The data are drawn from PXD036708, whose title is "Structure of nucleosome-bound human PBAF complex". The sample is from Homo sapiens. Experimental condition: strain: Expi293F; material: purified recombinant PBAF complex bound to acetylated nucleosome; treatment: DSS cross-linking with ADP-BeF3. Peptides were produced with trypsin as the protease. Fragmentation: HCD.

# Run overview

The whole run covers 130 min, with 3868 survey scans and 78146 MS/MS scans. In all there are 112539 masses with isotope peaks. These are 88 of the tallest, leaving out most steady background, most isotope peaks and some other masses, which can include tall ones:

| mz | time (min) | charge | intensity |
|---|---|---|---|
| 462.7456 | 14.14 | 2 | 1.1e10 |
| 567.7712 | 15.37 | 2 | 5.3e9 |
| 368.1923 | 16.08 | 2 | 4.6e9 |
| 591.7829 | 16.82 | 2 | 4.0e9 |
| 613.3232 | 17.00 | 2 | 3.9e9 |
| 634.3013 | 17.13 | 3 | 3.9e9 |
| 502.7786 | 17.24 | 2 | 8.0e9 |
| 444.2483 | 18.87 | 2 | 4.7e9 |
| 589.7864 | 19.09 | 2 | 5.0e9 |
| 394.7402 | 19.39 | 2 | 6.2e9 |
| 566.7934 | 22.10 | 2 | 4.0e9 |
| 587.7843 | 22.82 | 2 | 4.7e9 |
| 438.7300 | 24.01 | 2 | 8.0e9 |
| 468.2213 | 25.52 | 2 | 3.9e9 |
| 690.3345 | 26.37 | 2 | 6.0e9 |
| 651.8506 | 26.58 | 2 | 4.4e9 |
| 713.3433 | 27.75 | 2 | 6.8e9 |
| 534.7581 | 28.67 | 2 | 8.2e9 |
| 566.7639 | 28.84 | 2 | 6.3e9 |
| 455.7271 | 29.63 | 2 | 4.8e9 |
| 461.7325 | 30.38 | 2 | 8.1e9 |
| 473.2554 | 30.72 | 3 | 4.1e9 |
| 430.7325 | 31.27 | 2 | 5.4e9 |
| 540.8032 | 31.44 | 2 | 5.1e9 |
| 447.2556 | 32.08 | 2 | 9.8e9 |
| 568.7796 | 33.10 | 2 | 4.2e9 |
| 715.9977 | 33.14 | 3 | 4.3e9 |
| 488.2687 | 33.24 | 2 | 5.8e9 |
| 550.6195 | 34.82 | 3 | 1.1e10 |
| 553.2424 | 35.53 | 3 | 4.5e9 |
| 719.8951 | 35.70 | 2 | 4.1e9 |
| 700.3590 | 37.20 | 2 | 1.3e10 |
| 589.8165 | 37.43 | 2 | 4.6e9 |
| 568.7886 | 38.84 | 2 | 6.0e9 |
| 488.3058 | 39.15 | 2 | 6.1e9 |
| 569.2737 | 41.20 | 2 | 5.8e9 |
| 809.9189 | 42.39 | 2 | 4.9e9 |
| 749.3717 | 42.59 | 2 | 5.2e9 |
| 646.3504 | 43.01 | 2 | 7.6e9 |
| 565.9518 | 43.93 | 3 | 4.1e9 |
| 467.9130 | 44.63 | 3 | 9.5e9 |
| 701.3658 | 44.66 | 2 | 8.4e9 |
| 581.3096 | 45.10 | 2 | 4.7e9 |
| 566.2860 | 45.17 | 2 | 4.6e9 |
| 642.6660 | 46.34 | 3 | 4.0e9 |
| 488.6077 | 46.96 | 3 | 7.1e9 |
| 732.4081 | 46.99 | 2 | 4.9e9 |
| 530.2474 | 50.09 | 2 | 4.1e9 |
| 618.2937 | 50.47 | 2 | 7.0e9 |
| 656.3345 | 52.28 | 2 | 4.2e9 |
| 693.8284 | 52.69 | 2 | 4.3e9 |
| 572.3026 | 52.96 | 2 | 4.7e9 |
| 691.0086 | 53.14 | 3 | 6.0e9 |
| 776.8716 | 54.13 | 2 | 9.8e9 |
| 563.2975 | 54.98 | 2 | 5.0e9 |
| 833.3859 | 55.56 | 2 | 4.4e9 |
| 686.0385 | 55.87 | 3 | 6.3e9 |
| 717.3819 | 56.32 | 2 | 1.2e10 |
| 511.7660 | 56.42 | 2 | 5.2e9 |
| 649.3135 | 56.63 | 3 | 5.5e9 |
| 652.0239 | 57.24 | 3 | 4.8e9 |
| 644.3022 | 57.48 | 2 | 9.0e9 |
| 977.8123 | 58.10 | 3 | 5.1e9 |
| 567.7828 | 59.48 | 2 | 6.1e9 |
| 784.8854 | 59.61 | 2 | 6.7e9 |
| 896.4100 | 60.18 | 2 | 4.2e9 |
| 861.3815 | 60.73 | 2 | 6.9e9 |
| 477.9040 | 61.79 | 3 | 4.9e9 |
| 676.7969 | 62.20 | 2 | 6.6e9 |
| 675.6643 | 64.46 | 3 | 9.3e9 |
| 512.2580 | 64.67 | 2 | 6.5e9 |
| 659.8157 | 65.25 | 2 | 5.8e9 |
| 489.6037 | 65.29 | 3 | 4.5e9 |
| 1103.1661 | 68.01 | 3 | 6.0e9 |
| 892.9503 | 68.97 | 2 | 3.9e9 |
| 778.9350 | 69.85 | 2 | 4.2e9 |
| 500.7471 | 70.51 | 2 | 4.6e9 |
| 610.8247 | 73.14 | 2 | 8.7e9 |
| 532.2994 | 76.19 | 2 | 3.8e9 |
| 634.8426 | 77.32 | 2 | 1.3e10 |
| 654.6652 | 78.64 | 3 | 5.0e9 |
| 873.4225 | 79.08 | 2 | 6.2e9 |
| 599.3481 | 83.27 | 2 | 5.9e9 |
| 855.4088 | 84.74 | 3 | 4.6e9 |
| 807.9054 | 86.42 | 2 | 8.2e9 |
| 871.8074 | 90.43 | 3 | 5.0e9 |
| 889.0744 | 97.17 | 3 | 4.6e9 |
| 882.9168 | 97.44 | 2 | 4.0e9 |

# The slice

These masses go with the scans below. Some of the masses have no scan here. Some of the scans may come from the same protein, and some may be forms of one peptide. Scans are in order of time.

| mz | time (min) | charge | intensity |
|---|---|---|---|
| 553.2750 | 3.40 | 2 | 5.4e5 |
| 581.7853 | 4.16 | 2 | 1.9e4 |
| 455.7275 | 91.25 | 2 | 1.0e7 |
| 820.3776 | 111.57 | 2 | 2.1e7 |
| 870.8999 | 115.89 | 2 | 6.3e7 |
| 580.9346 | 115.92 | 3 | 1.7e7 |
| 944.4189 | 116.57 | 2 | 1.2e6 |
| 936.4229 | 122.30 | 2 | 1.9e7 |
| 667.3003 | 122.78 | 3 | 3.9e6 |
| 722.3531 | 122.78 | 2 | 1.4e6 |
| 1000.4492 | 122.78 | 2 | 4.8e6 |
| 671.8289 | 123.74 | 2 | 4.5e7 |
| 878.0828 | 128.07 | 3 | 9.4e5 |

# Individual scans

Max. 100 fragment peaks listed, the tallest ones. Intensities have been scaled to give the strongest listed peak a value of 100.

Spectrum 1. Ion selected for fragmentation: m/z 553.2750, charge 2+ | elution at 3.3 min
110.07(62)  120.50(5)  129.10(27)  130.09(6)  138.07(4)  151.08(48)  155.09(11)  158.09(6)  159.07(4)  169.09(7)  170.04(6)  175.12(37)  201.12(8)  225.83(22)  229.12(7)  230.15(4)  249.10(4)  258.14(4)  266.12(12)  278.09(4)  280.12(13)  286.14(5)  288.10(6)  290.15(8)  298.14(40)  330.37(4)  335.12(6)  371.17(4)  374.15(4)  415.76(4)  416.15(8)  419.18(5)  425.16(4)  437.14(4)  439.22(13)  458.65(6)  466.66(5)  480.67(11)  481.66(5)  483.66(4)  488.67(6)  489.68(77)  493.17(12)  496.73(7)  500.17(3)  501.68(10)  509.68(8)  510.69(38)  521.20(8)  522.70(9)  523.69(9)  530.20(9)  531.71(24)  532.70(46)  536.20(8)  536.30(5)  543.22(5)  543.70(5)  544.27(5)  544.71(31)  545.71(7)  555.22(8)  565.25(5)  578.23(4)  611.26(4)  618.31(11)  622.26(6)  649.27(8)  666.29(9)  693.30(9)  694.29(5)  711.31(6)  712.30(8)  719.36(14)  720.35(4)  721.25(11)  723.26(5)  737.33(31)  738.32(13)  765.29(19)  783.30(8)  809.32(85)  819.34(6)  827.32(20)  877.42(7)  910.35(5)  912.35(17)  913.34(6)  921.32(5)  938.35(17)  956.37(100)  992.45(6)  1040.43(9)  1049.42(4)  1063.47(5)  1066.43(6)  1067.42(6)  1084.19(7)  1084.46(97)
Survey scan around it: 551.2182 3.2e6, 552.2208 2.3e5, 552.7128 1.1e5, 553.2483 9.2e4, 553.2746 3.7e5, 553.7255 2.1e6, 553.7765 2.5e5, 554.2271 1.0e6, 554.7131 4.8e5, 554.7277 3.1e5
Peak assignments: 158.09 [y1-NH3], 175.12 [y1], 201.12 [a2], 229.12 [b2], 258.14 [a3], 286.14 [b3], 290.15 [y2], 419.18 [y3], 439.22 [y8(2+)], 496.73 [y9(2+)], 544.27 [precursor-H2O(2+)], 618.31 [y5], 719.36 [y6], 877.42 [y8], 992.45 [y9]
Candidate: LDGTTKAEDR 90%

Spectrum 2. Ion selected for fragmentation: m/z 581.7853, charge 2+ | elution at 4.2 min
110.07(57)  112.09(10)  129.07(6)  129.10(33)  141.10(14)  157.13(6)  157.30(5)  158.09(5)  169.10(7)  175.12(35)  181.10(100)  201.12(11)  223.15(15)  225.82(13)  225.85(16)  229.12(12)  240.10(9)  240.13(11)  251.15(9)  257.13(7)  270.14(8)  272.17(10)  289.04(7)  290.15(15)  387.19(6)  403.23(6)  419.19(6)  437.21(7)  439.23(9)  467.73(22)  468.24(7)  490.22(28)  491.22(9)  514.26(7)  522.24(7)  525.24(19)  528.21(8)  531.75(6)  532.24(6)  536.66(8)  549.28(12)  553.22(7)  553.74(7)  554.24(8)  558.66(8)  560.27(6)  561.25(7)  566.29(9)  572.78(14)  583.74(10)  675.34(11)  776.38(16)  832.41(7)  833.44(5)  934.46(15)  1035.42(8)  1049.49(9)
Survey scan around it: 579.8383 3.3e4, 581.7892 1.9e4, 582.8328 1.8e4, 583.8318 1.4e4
Compared with scan 1, the neutral mass is about 57.02 Da heavier. Recurring here: that scan's b2, y1, y2 and y3. Shifted by that mass, divided by the ion's charge: that scan's y5 to 675.34, y6 to 776.38, y8 to 934.46, y8(2+) to 467.73, y9 to 1049.49.
Peak assignments: 112.09 [imm. R-NH3], 158.09 [y1-NH3], 175.12 [y1], 201.12 [a2], 229.12 [b2], 290.15 [y2], 387.19 [b4], 419.19 [y3], 437.21 [b8(2+)], 439.23 [y7(2+)], 467.73 [y8(2+)], 490.22 [y4], 525.24 [y9(2+)], 572.78 [precursor-H2O(2+)], 675.34 [y5], 776.38 [y6], 934.46 [y8], 1049.49 [y9]
Candidate: LDGTTK[+57.0215]AEDR 90%

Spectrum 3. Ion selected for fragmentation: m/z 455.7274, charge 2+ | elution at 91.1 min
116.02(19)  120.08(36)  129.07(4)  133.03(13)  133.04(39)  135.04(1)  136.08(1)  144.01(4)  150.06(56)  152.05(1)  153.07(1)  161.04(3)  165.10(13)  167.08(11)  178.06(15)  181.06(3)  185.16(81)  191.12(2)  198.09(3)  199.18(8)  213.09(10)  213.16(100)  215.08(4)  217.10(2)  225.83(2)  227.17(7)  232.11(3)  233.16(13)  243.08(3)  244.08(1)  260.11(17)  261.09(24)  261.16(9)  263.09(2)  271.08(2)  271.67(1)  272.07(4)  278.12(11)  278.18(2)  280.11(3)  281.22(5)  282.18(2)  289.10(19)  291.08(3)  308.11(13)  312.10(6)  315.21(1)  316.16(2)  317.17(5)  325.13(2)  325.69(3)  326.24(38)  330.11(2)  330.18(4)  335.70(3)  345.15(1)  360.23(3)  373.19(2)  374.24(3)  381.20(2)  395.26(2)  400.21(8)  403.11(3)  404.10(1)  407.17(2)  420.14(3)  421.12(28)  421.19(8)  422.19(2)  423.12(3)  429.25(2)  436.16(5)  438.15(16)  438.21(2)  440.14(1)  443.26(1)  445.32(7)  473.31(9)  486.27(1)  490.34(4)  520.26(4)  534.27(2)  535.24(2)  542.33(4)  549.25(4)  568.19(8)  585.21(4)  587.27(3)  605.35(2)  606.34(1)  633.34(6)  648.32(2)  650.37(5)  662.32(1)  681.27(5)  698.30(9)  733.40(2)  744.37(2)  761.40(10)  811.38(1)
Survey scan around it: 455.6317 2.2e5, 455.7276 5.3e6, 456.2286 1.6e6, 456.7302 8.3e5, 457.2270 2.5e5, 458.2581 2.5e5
Peak assignments: 120.08 [imm. F], 133.04 [imm. C(cam)], 150.06 [y1], 185.16 [a2], 199.18 [internal LL-CO], 213.16 [b2], 227.17 [internal LL], 233.16 [internal LF-CO], 260.11 [y2-H2O], 261.09 [y2-NH3], 261.16 [internal LF], 278.12 [y2], 280.11 [internal FC[+57.0215]-CO], 289.10 [internal C[+57.0215]Q], 308.11 [internal FC[+57.0215]], 326.24 [b3], 374.24 [internal LLF], 420.14 [y3-H2O], 421.12 [y3-NH3], 421.19 [internal LFC[+57.0215]], 436.16 [internal FC[+57.0215]Q], 438.15 [y3], 445.32 [a4], 473.31 [b4], 534.27 [internal LLFC[+57.0215]], 549.25 [internal LFC[+57.0215]Q], 568.19 [y4-NH3], 585.21 [y4], 605.35 [a5], 633.34 [b5], 681.27 [y5-NH3], 698.30 [y5], 744.37 [b6-NH3], 761.40 [b6], 811.38 [y6]
Candidate: VLLFC[+57.0215]QM 99%

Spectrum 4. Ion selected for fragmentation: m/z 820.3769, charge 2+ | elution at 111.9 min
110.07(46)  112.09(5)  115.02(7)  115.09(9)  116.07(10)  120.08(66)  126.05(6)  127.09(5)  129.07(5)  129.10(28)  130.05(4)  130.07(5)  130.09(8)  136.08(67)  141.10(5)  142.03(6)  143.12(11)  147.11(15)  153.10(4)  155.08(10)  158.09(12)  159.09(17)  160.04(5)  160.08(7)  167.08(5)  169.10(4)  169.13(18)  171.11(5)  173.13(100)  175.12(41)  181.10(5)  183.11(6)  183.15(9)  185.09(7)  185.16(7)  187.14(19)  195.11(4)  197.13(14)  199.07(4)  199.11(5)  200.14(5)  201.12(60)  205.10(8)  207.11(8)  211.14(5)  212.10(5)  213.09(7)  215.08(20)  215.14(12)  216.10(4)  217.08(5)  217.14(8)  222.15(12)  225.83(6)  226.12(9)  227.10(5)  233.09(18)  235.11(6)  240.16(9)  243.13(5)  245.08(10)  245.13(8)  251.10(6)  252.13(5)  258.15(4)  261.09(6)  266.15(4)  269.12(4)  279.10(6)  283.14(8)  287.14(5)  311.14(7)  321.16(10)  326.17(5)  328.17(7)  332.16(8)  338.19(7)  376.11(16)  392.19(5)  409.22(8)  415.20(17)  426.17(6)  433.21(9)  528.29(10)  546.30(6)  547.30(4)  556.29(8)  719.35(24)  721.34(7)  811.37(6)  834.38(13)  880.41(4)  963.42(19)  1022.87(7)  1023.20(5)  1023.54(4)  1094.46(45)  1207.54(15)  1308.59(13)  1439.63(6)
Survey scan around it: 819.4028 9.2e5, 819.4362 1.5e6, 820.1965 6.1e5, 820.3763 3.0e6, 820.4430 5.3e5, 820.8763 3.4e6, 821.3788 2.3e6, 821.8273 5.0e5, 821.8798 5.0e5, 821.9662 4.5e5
Peak assignments: 112.09 [imm. R-NH3], 120.08 [imm. F], 136.08 [imm. Y], 158.09 [y1-NH3], 173.13 [a2], 175.12 [y1], 183.11 [b2-H2O], 187.14 [internal TI-CO], 197.13 [internal TI-H2O], 201.12 [b2], 205.10 [internal MT-CO], 207.11 [internal AY-CO], 215.08 [internal MT-H2O], 215.14 [internal TI], 217.08 [internal ED-CO], 217.14 [internal LM-CO], 233.09 [internal MT], 235.11 [internal AY], 245.08 [internal ED], 245.13 [internal LM], 251.10 [internal DY-CO], 261.09 [internal ME], 279.10 [internal DY], 283.14 [internal YF-CO], 311.14 [internal YF], 321.16 [y2-NH3], 332.16 [b3], 338.19 [y2], 376.11 [internal MED], 392.19 [y3-NH3], 409.22 [y3], 415.20 [b4-H2O], 426.17 [internal DYF], 433.21 [b4], 528.29 [b5-H2O], 556.29 [y4], 719.35 [y5], 811.37 [precursor-H2O(2+)], 834.38 [y6], 963.42 [y7], 1094.46 [y8], 1207.54 [y9], 1308.59 [y10], 1439.63 [y11]
Candidate: SLMTIMEDYFAYR 99%

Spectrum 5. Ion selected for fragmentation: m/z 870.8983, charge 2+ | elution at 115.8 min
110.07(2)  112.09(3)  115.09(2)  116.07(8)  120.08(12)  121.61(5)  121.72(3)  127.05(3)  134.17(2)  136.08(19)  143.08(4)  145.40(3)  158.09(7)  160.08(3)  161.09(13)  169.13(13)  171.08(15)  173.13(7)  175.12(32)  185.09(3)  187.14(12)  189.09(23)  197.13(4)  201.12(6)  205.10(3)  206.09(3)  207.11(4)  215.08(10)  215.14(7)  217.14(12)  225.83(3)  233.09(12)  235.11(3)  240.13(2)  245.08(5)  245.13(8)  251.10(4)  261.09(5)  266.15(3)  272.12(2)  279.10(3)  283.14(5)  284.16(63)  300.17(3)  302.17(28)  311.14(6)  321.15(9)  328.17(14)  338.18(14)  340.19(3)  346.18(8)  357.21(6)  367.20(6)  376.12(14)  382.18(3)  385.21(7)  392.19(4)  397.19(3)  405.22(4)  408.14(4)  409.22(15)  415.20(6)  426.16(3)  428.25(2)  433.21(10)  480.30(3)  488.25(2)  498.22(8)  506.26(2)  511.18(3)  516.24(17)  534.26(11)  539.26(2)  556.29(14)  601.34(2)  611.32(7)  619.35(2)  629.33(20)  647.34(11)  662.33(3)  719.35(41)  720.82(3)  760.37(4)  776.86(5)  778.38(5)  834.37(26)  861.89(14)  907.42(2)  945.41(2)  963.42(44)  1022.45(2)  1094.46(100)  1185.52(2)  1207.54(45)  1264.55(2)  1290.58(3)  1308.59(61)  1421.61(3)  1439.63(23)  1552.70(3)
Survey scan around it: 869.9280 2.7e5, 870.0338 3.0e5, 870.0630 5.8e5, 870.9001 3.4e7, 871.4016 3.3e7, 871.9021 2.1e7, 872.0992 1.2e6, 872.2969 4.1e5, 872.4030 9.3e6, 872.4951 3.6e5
Compared with scan 4, this peptide measures about 101.04 Da heavier. Shared peaks include scan 4's y4, y5, y6, y7, y8, y9, y10 and y11. Shifted by that mass: that scan's b2 to 302.17 (b3 here), b3 to 433.21 (b4 here), b4 to 534.26 (b5 here).
Peak assignments: 112.09 [imm. R-NH3], 120.08 [imm. F], 136.08 [imm. Y], 158.09 [y1-NH3], 161.09 [a2], 171.08 [b2-H2O], 173.13 [internal SL-CO], 175.12 [y1], 187.14 [internal TI-CO], 189.09 [b2], 197.13 [internal TI-H2O], 201.12 [internal SL], 205.10 [internal MT-CO], 207.11 [internal AY-CO], 215.08 [internal MT-H2O], 215.14 [internal TI], 217.14 [internal LM-CO], 233.09 [internal MT], 235.11 [internal AY], 245.08 [internal ED], 245.13 [internal LM], 251.10 [internal DY-CO], 261.09 [internal ME], 279.10 [internal DY], 283.14 [internal YF-CO], 284.16 [b3-H2O], 302.17 [b3], 311.14 [internal YF], 321.15 [y2-NH3], 328.17 [internal LMT-H2O], 338.18 [y2], 346.18 [internal LMT], 376.12 [internal MED], 382.18 [internal YFA], 392.19 [y3-NH3], 405.22 [a4], 408.14 [internal EDY], 409.22 [y3], 415.20 [b4-H2O], 426.16 [internal DYF], 433.21 [b4], 506.26 [a5], 516.24 [b5-H2O], 534.26 [b5], 539.26 [y4-NH3], 556.29 [y4], 629.33 [b6-H2O], 647.34 [b6], 719.35 [y5], 760.37 [b7-H2O], 776.86 [y12(2+)], 778.38 [b7], 834.37 [y6], 861.89 [precursor-H2O(2+)], 907.42 [b8], 945.41 [y7-H2O], 963.42 [y7], 1022.45 [b9], 1094.46 [y8], 1185.52 [b10], 1207.54 [y9], 1290.58 [y10-H2O], 1308.59 [y10], 1421.61 [y11-H2O], 1439.63 [y11]
Candidate: TSLMTIMEDYFAYR 99%

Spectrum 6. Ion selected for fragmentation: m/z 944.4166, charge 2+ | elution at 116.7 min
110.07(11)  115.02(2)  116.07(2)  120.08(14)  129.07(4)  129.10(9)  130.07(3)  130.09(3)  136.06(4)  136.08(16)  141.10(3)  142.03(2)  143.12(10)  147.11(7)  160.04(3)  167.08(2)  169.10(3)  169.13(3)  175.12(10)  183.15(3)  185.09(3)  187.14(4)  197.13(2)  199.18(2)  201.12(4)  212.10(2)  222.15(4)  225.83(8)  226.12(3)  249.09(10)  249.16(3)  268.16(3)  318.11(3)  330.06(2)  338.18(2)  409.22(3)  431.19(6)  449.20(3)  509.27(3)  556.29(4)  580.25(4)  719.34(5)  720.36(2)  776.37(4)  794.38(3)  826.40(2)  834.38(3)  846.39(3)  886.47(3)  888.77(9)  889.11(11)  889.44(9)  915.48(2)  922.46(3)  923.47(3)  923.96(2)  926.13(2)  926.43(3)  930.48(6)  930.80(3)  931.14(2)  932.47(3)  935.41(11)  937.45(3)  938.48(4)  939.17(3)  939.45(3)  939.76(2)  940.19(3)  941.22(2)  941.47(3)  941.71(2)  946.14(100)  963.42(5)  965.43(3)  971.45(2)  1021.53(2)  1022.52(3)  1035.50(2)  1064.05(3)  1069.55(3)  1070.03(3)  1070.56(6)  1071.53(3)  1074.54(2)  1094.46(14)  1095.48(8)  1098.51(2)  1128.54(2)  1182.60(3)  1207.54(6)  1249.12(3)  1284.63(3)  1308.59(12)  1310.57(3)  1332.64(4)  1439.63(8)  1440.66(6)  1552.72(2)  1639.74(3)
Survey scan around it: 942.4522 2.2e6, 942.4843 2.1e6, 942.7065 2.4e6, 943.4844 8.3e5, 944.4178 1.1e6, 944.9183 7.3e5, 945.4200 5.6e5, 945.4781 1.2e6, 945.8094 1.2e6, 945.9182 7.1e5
Relative to scan 5, the neutral mass is about 147.04 Da heavier. The peaks in common include that scan's y4, y5, y6, y7, y8, y9, y10 and y11. Moved by the same mass: scan 5's b3 to 449.20 (b4 here), b4 to 580.25 (b5 here), b6 to 794.38 (b7 here).
Peak assignments: 120.08 [imm. F], 136.08 [imm. Y], 175.12 [y1], 185.09 [b2-CH4SO], 249.09 [b2], 318.11 [b3-H2O], 338.18 [y2], 409.22 [y3], 431.19 [b4-H2O], 449.20 [b4], 556.29 [y4], 580.25 [b5], 719.34 [y5], 776.37 [b7-H2O], 794.38 [b7], 834.38 [y6], 935.41 [precursor-H2O(2+)], 963.42 [y7], 1094.46 [y8], 1207.54 [y9], 1308.59 [y10], 1439.63 [y11], 1552.72 [y12], 1639.74 [y13]
Candidate: M[+15.9949]TSLMTIMEDYFAYR 99%

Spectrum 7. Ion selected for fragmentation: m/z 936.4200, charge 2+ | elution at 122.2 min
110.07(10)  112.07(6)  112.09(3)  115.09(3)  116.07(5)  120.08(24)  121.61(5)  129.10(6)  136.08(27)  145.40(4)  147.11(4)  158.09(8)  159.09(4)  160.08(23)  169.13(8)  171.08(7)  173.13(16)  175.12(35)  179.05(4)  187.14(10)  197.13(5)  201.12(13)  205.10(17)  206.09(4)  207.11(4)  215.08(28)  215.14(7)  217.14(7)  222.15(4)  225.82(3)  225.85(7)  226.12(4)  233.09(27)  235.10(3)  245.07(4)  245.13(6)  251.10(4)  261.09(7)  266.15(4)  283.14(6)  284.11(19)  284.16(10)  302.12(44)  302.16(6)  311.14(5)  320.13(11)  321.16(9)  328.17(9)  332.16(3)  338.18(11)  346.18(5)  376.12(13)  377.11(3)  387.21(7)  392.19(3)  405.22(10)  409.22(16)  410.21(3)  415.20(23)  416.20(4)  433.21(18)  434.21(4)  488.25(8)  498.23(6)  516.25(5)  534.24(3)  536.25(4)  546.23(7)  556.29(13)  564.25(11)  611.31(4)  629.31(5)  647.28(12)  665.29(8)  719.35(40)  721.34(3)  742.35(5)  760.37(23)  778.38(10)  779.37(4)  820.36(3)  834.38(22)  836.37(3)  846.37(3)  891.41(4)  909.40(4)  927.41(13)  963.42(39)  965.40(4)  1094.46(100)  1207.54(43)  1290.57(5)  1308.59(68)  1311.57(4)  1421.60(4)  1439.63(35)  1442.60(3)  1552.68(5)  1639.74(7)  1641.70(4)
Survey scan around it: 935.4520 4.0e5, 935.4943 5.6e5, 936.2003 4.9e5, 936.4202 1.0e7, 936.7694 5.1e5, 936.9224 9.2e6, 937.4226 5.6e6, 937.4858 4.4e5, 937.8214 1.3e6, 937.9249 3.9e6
Relative to scan 6, this peptide measures about 15.99 Da lighter. Recurring here: scan 6's y5, y6, y7, y8, y9, y10, y11 and y13. Moved by the same mass: scan 6's b2 to 233.09, b4 to 433.21, b5 to 564.25, b7 to 778.38.
Peak assignments: 112.09 [imm. R-NH3], 120.08 [imm. F], 136.08 [imm. Y], 158.09 [y1-NH3], 173.13 [internal SL-CO], 175.12 [y1], 187.14 [internal TI-CO], 197.13 [internal TI-H2O], 201.12 [internal SL], 205.10 [a2], 207.11 [internal AY-CO], 215.08 [b2-H2O], 215.14 [internal TI], 217.14 [internal LM-CO], 233.09 [b2], 235.10 [internal AY], 245.07 [internal ED], 245.13 [internal LM], 261.09 [internal ME], 283.14 [internal YF-CO], 302.12 [b3-H2O], 311.14 [internal YF], 320.13 [b3], 321.16 [y2-NH3], 338.18 [y2], 376.12 [internal MED], 405.22 [a4], 409.22 [y3], 415.20 [b4-H2O], 433.21 [b4], 556.29 [y4], 564.25 [b5], 647.28 [b6-H2O], 665.29 [b6], 719.35 [y5], 760.37 [b7-H2O], 778.38 [b7], 834.38 [y6], 891.41 [b8-H2O], 927.41 [precursor-H2O(2+)], 963.42 [y7], 1094.46 [y8], 1207.54 [y9], 1290.57 [y10-H2O], 1308.59 [y10], 1439.63 [y11], 1639.74 [y13]
Candidate: MTSLMTIMEDYFAYR 99%

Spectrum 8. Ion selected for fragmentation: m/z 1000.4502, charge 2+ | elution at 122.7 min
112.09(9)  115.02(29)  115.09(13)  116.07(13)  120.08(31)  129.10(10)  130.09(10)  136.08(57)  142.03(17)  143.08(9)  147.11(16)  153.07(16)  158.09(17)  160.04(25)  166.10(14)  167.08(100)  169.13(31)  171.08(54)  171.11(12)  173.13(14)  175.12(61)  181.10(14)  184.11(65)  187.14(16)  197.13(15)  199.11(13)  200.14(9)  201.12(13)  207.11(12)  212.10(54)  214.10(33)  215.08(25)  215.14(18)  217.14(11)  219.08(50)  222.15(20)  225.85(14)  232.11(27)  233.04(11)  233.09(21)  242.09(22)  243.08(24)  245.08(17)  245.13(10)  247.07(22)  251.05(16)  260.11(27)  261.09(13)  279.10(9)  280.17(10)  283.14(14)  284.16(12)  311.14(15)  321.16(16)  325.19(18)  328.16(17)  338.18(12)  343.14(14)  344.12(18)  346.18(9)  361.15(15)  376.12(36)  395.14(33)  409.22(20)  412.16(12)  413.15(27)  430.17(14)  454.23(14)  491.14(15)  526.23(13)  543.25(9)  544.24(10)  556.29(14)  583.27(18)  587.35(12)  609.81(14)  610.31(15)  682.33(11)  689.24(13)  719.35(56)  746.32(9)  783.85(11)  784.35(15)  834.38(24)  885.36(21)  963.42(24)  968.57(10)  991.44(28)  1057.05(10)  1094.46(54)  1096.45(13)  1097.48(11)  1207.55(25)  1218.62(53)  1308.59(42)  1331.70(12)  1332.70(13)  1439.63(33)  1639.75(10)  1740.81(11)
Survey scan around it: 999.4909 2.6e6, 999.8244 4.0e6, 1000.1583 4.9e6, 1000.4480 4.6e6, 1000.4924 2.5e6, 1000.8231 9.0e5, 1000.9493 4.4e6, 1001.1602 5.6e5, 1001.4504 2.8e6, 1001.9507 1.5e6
Against scan 7, this peptide measures about 128.06 Da heavier. The peaks in common include scan 7's y5, y6, y7, y8, y9, y10, y11 and y13. Shifted by that mass: that scan's b2 to 361.15 (b3 here).
Peak assignments: 112.09 [imm. R-NH3], 120.08 [imm. F], 136.08 [imm. Y], 158.09 [y1-NH3], 175.12 [y1], 232.11 [a2], 242.09 [b2-H2O], 243.08 [b2-NH3], 260.11 [b2], 321.16 [y2-NH3], 338.18 [y2], 343.14 [b3-H2O], 344.12 [b3-NH3], 346.18 [internal LMT], 361.15 [b3], 376.12 [internal MED], 409.22 [y3], 430.17 [b4-H2O], 543.25 [b5-H2O], 544.24 [b5-NH3], 556.29 [y4], 719.35 [y5], 834.38 [y6], 963.42 [y7], 991.44 [precursor-H2O(2+)], 1094.46 [y8], 1207.55 [y9], 1308.59 [y10], 1439.63 [y11], 1639.75 [y13], 1740.81 [y14]
Candidate: QMTSLMTIMEDYFAYR 99%

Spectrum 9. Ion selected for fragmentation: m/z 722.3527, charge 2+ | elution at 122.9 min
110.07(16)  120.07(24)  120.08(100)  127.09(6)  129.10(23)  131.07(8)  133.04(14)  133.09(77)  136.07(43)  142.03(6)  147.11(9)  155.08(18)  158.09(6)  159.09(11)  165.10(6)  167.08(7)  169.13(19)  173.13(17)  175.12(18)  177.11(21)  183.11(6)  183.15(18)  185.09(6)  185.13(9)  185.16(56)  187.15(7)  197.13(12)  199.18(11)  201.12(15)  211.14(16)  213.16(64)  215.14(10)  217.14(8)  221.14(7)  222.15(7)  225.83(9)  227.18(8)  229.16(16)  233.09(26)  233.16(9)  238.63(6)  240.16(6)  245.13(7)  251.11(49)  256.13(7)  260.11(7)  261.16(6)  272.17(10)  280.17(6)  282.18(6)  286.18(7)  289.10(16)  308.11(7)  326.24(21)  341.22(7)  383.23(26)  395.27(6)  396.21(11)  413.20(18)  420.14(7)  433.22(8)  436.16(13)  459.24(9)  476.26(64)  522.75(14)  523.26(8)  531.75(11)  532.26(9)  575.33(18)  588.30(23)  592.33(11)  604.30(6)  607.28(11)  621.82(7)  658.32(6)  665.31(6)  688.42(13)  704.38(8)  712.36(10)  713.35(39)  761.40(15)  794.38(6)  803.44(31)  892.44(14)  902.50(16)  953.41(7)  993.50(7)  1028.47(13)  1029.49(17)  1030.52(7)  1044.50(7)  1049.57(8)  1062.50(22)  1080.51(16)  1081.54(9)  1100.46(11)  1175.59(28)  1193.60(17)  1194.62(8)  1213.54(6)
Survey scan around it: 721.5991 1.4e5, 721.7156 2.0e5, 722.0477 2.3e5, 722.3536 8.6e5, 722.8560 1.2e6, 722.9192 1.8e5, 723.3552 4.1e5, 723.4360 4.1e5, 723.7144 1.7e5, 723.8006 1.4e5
Against scan 3, this peptide measures about 533.25 Da heavier. The peaks in common include that scan's b2, b3 and b6.
Peak assignments: 120.07 [y1], 120.08 [imm. F], 133.04 [imm. C(cam)], 185.16 [a2], 213.16 [b2], 233.09 [y2-H2O], 251.11 [y2], 326.24 [b3], 420.14 [internal C[+57.0215]QM], 433.22 [y4-H2O], 665.31 [y6-H2O], 713.35 [precursor-H2O(2+)], 761.40 [b6], 892.44 [b7], 993.50 [b8], 1062.50 [b9-H2O], 1080.51 [b9], 1100.46 [y9-H2O], 1175.59 [b10-H2O], 1193.60 [b10], 1213.54 [y10-H2O]
Candidate: VLLFC[+57.0215]QMTSLMT 99%

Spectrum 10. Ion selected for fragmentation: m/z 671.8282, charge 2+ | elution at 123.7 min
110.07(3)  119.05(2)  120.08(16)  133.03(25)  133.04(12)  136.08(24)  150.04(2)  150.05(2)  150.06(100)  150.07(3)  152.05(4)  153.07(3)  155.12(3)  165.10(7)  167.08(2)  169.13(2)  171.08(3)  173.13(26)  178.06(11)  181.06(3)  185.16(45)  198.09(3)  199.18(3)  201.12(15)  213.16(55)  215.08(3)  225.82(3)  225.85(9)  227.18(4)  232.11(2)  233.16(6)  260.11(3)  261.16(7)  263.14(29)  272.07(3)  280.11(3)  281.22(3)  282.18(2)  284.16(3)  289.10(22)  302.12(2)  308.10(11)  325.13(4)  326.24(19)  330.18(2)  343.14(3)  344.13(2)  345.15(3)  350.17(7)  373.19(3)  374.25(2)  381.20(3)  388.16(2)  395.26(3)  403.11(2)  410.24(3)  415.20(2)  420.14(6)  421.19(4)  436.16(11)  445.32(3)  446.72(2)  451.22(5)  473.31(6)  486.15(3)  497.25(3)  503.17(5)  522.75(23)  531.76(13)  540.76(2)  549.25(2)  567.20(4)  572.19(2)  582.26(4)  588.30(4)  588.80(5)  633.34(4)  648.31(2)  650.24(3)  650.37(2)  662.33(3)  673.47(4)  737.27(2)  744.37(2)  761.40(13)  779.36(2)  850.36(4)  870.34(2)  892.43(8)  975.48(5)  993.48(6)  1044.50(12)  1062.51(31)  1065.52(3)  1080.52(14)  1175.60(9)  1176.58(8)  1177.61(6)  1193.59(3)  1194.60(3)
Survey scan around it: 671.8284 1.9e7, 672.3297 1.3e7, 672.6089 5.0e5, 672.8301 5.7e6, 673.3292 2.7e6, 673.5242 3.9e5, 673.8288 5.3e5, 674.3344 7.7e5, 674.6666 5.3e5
Compared with scan 9, the neutral mass is about 101.05 Da lighter. Shared peaks include scan 9's b2, b3, b6, b7, b8 and b9. Moved by the same mass: that scan's y2 to 150.06 (y1 here).
Peak assignments: 120.08 [imm. F], 133.04 [imm. C(cam)], 150.06 [y1], 173.13 [internal SL-CO], 185.16 [a2], 199.18 [internal LL-CO], 201.12 [internal SL], 213.16 [b2], 227.18 [internal LL], 232.11 [internal QM-CO], 233.16 [internal LF-CO], 260.11 [internal QM], 261.16 [internal LF], 263.14 [y2], 280.11 [internal FC[+57.0215]-CO], 289.10 [internal C[+57.0215]Q], 308.10 [internal FC[+57.0215]], 326.24 [b3], 350.17 [y3], 374.25 [internal LLF], 420.14 [internal C[+57.0215]QM], 436.16 [internal FC[+57.0215]Q], 445.32 [a4], 451.22 [y4], 473.31 [b4], 567.20 [internal FC[+57.0215]QM], 582.26 [y5], 633.34 [b5], 744.37 [b6-NH3], 761.40 [b6], 870.34 [y7], 892.43 [b7], 975.48 [b8-H2O], 993.48 [b8], 1062.51 [b9-H2O], 1080.52 [b9], 1175.60 [b10-H2O], 1176.58 [b10-NH3]
Candidate: VLLFC[+57.0215]QMTSLM 99%

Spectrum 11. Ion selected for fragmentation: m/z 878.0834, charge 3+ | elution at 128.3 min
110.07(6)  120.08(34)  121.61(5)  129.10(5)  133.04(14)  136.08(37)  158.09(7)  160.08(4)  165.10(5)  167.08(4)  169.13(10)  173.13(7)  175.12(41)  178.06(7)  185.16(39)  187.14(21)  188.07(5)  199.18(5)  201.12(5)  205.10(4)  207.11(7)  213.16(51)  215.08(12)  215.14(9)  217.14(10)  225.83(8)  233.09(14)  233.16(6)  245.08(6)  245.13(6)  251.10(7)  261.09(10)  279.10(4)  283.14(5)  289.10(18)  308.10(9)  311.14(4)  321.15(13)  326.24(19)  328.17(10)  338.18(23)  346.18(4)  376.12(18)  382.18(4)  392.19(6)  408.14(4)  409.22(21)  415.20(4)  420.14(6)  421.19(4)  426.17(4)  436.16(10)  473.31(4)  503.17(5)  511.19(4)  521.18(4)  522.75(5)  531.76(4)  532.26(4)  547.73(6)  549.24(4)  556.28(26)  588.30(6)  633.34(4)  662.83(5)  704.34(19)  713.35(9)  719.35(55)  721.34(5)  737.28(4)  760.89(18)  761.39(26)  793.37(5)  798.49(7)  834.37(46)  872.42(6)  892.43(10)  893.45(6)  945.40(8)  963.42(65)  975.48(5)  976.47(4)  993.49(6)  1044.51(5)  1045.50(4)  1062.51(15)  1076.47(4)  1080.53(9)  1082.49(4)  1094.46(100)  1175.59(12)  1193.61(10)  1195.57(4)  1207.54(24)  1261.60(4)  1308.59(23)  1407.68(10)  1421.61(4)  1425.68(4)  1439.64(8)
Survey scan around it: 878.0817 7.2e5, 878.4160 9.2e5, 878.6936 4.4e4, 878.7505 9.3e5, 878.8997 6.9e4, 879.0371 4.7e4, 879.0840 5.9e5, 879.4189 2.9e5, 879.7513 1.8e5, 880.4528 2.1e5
Compared with scan 8, this peptide measures about 632.34 Da heavier. Shared peaks include that scan's y4, y5, y6, y7, y8, y9, y10 and y11. Shifted by that mass: that scan's b3 to 993.49 (b8 here).
Peak assignments: 120.08 [imm. F], 133.04 [imm. C(cam)], 136.08 [imm. Y], 158.09 [y1-NH3], 173.13 [internal SL-CO], 175.12 [y1], 185.16 [a2], 187.14 [internal TI-CO], 201.12 [internal SL], 205.10 [internal MT-CO], 213.16 [b2], 215.08 [internal MT-H2O], 215.14 [internal TI], 217.14 [internal LM-CO], 233.09 [internal MT], 245.08 [internal ED], 245.13 [internal LM], 251.10 [internal DY-CO], 261.09 [internal ME], 279.10 [internal DY], 283.14 [internal YF-CO], 289.10 [internal C[+57.0215]Q], 308.10 [internal FC[+57.0215]], 311.14 [internal YF], 321.15 [y2-NH3], 326.24 [b3], 328.17 [internal LMT-H2O], 338.18 [y2], 346.18 [internal LMT], 376.12 [internal MED], 382.18 [internal YFA], 392.19 [y3-NH3], 408.14 [internal EDY], 409.22 [y3], 420.14 [internal C[+57.0215]QM], 421.19 [internal LFC[+57.0215]], 436.16 [internal FC[+57.0215]Q], 473.31 [b4], 521.18 [internal C[+57.0215]QMT], 547.73 [y8(2+)], 556.28 [y4], 633.34 [b5], 719.35 [y5], 761.39 [b6], 834.37 [y6], 945.40 [y7-H2O], 963.42 [y7], 975.48 [b8-H2O], 976.47 [b8-NH3], 993.49 [b8], 1062.51 [b9-H2O], 1080.53 [b9], 1094.46 [y8], 1175.59 [b10-H2O], 1193.61 [b10], 1207.54 [y9], 1308.59 [y10], 1407.68 [b12-H2O], 1421.61 [y11-H2O], 1425.68 [b12], 1439.64 [y11]
Candidate: VLLFC[+57.0215]QMTSLMTIMEDYFAYR 90%

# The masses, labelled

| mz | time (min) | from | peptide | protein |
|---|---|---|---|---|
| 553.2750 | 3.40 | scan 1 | LDGTTKAEDR | SMARCA4 |
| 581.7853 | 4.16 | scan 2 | LDGTTK[+57.0215]AEDR | SMARCA4 |
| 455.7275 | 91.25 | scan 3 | VLLFC[+57.0215]QM | SMARCA4 (or a close relative) |
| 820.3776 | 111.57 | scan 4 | SLMTIMEDYFAYR | SMARCA4 |
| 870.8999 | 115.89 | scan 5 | TSLMTIMEDYFAYR | SMARCA4 |
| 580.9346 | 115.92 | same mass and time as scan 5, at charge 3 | TSLMTIMEDYFAYR | SMARCA4 |
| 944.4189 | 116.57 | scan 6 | M[+15.9949]TSLMTIMEDYFAYR | SMARCA4 |
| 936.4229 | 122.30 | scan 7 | MTSLMTIMEDYFAYR | SMARCA4 |
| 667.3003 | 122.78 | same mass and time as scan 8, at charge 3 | QMTSLMTIMEDYFAYR | SMARCA4 |
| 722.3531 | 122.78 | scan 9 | VLLFC[+57.0215]QMTSLMT | SMARCA4 (or a close relative) |
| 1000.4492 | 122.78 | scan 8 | QMTSLMTIMEDYFAYR | SMARCA4 |
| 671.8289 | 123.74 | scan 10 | VLLFC[+57.0215]QMTSLM | SMARCA4 (or a close relative) |
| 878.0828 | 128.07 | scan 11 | VLLFC[+57.0215]QMTSLMTIMEDYFAYR | SMARCA4 |

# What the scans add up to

- Scans 1, 2, 3, 4, 5, 6, 7, 8, 9, 10 and 11: 9 peptides of SWI/SNF-related matrix-associated actin-dependent regulator of chromatin subfamily A member 4 (SMARCA4, P51532). These scans cover residues 1099-1119 and 1126-1135 of its 1647 residues. 3 of the peptides could also come from a close relative.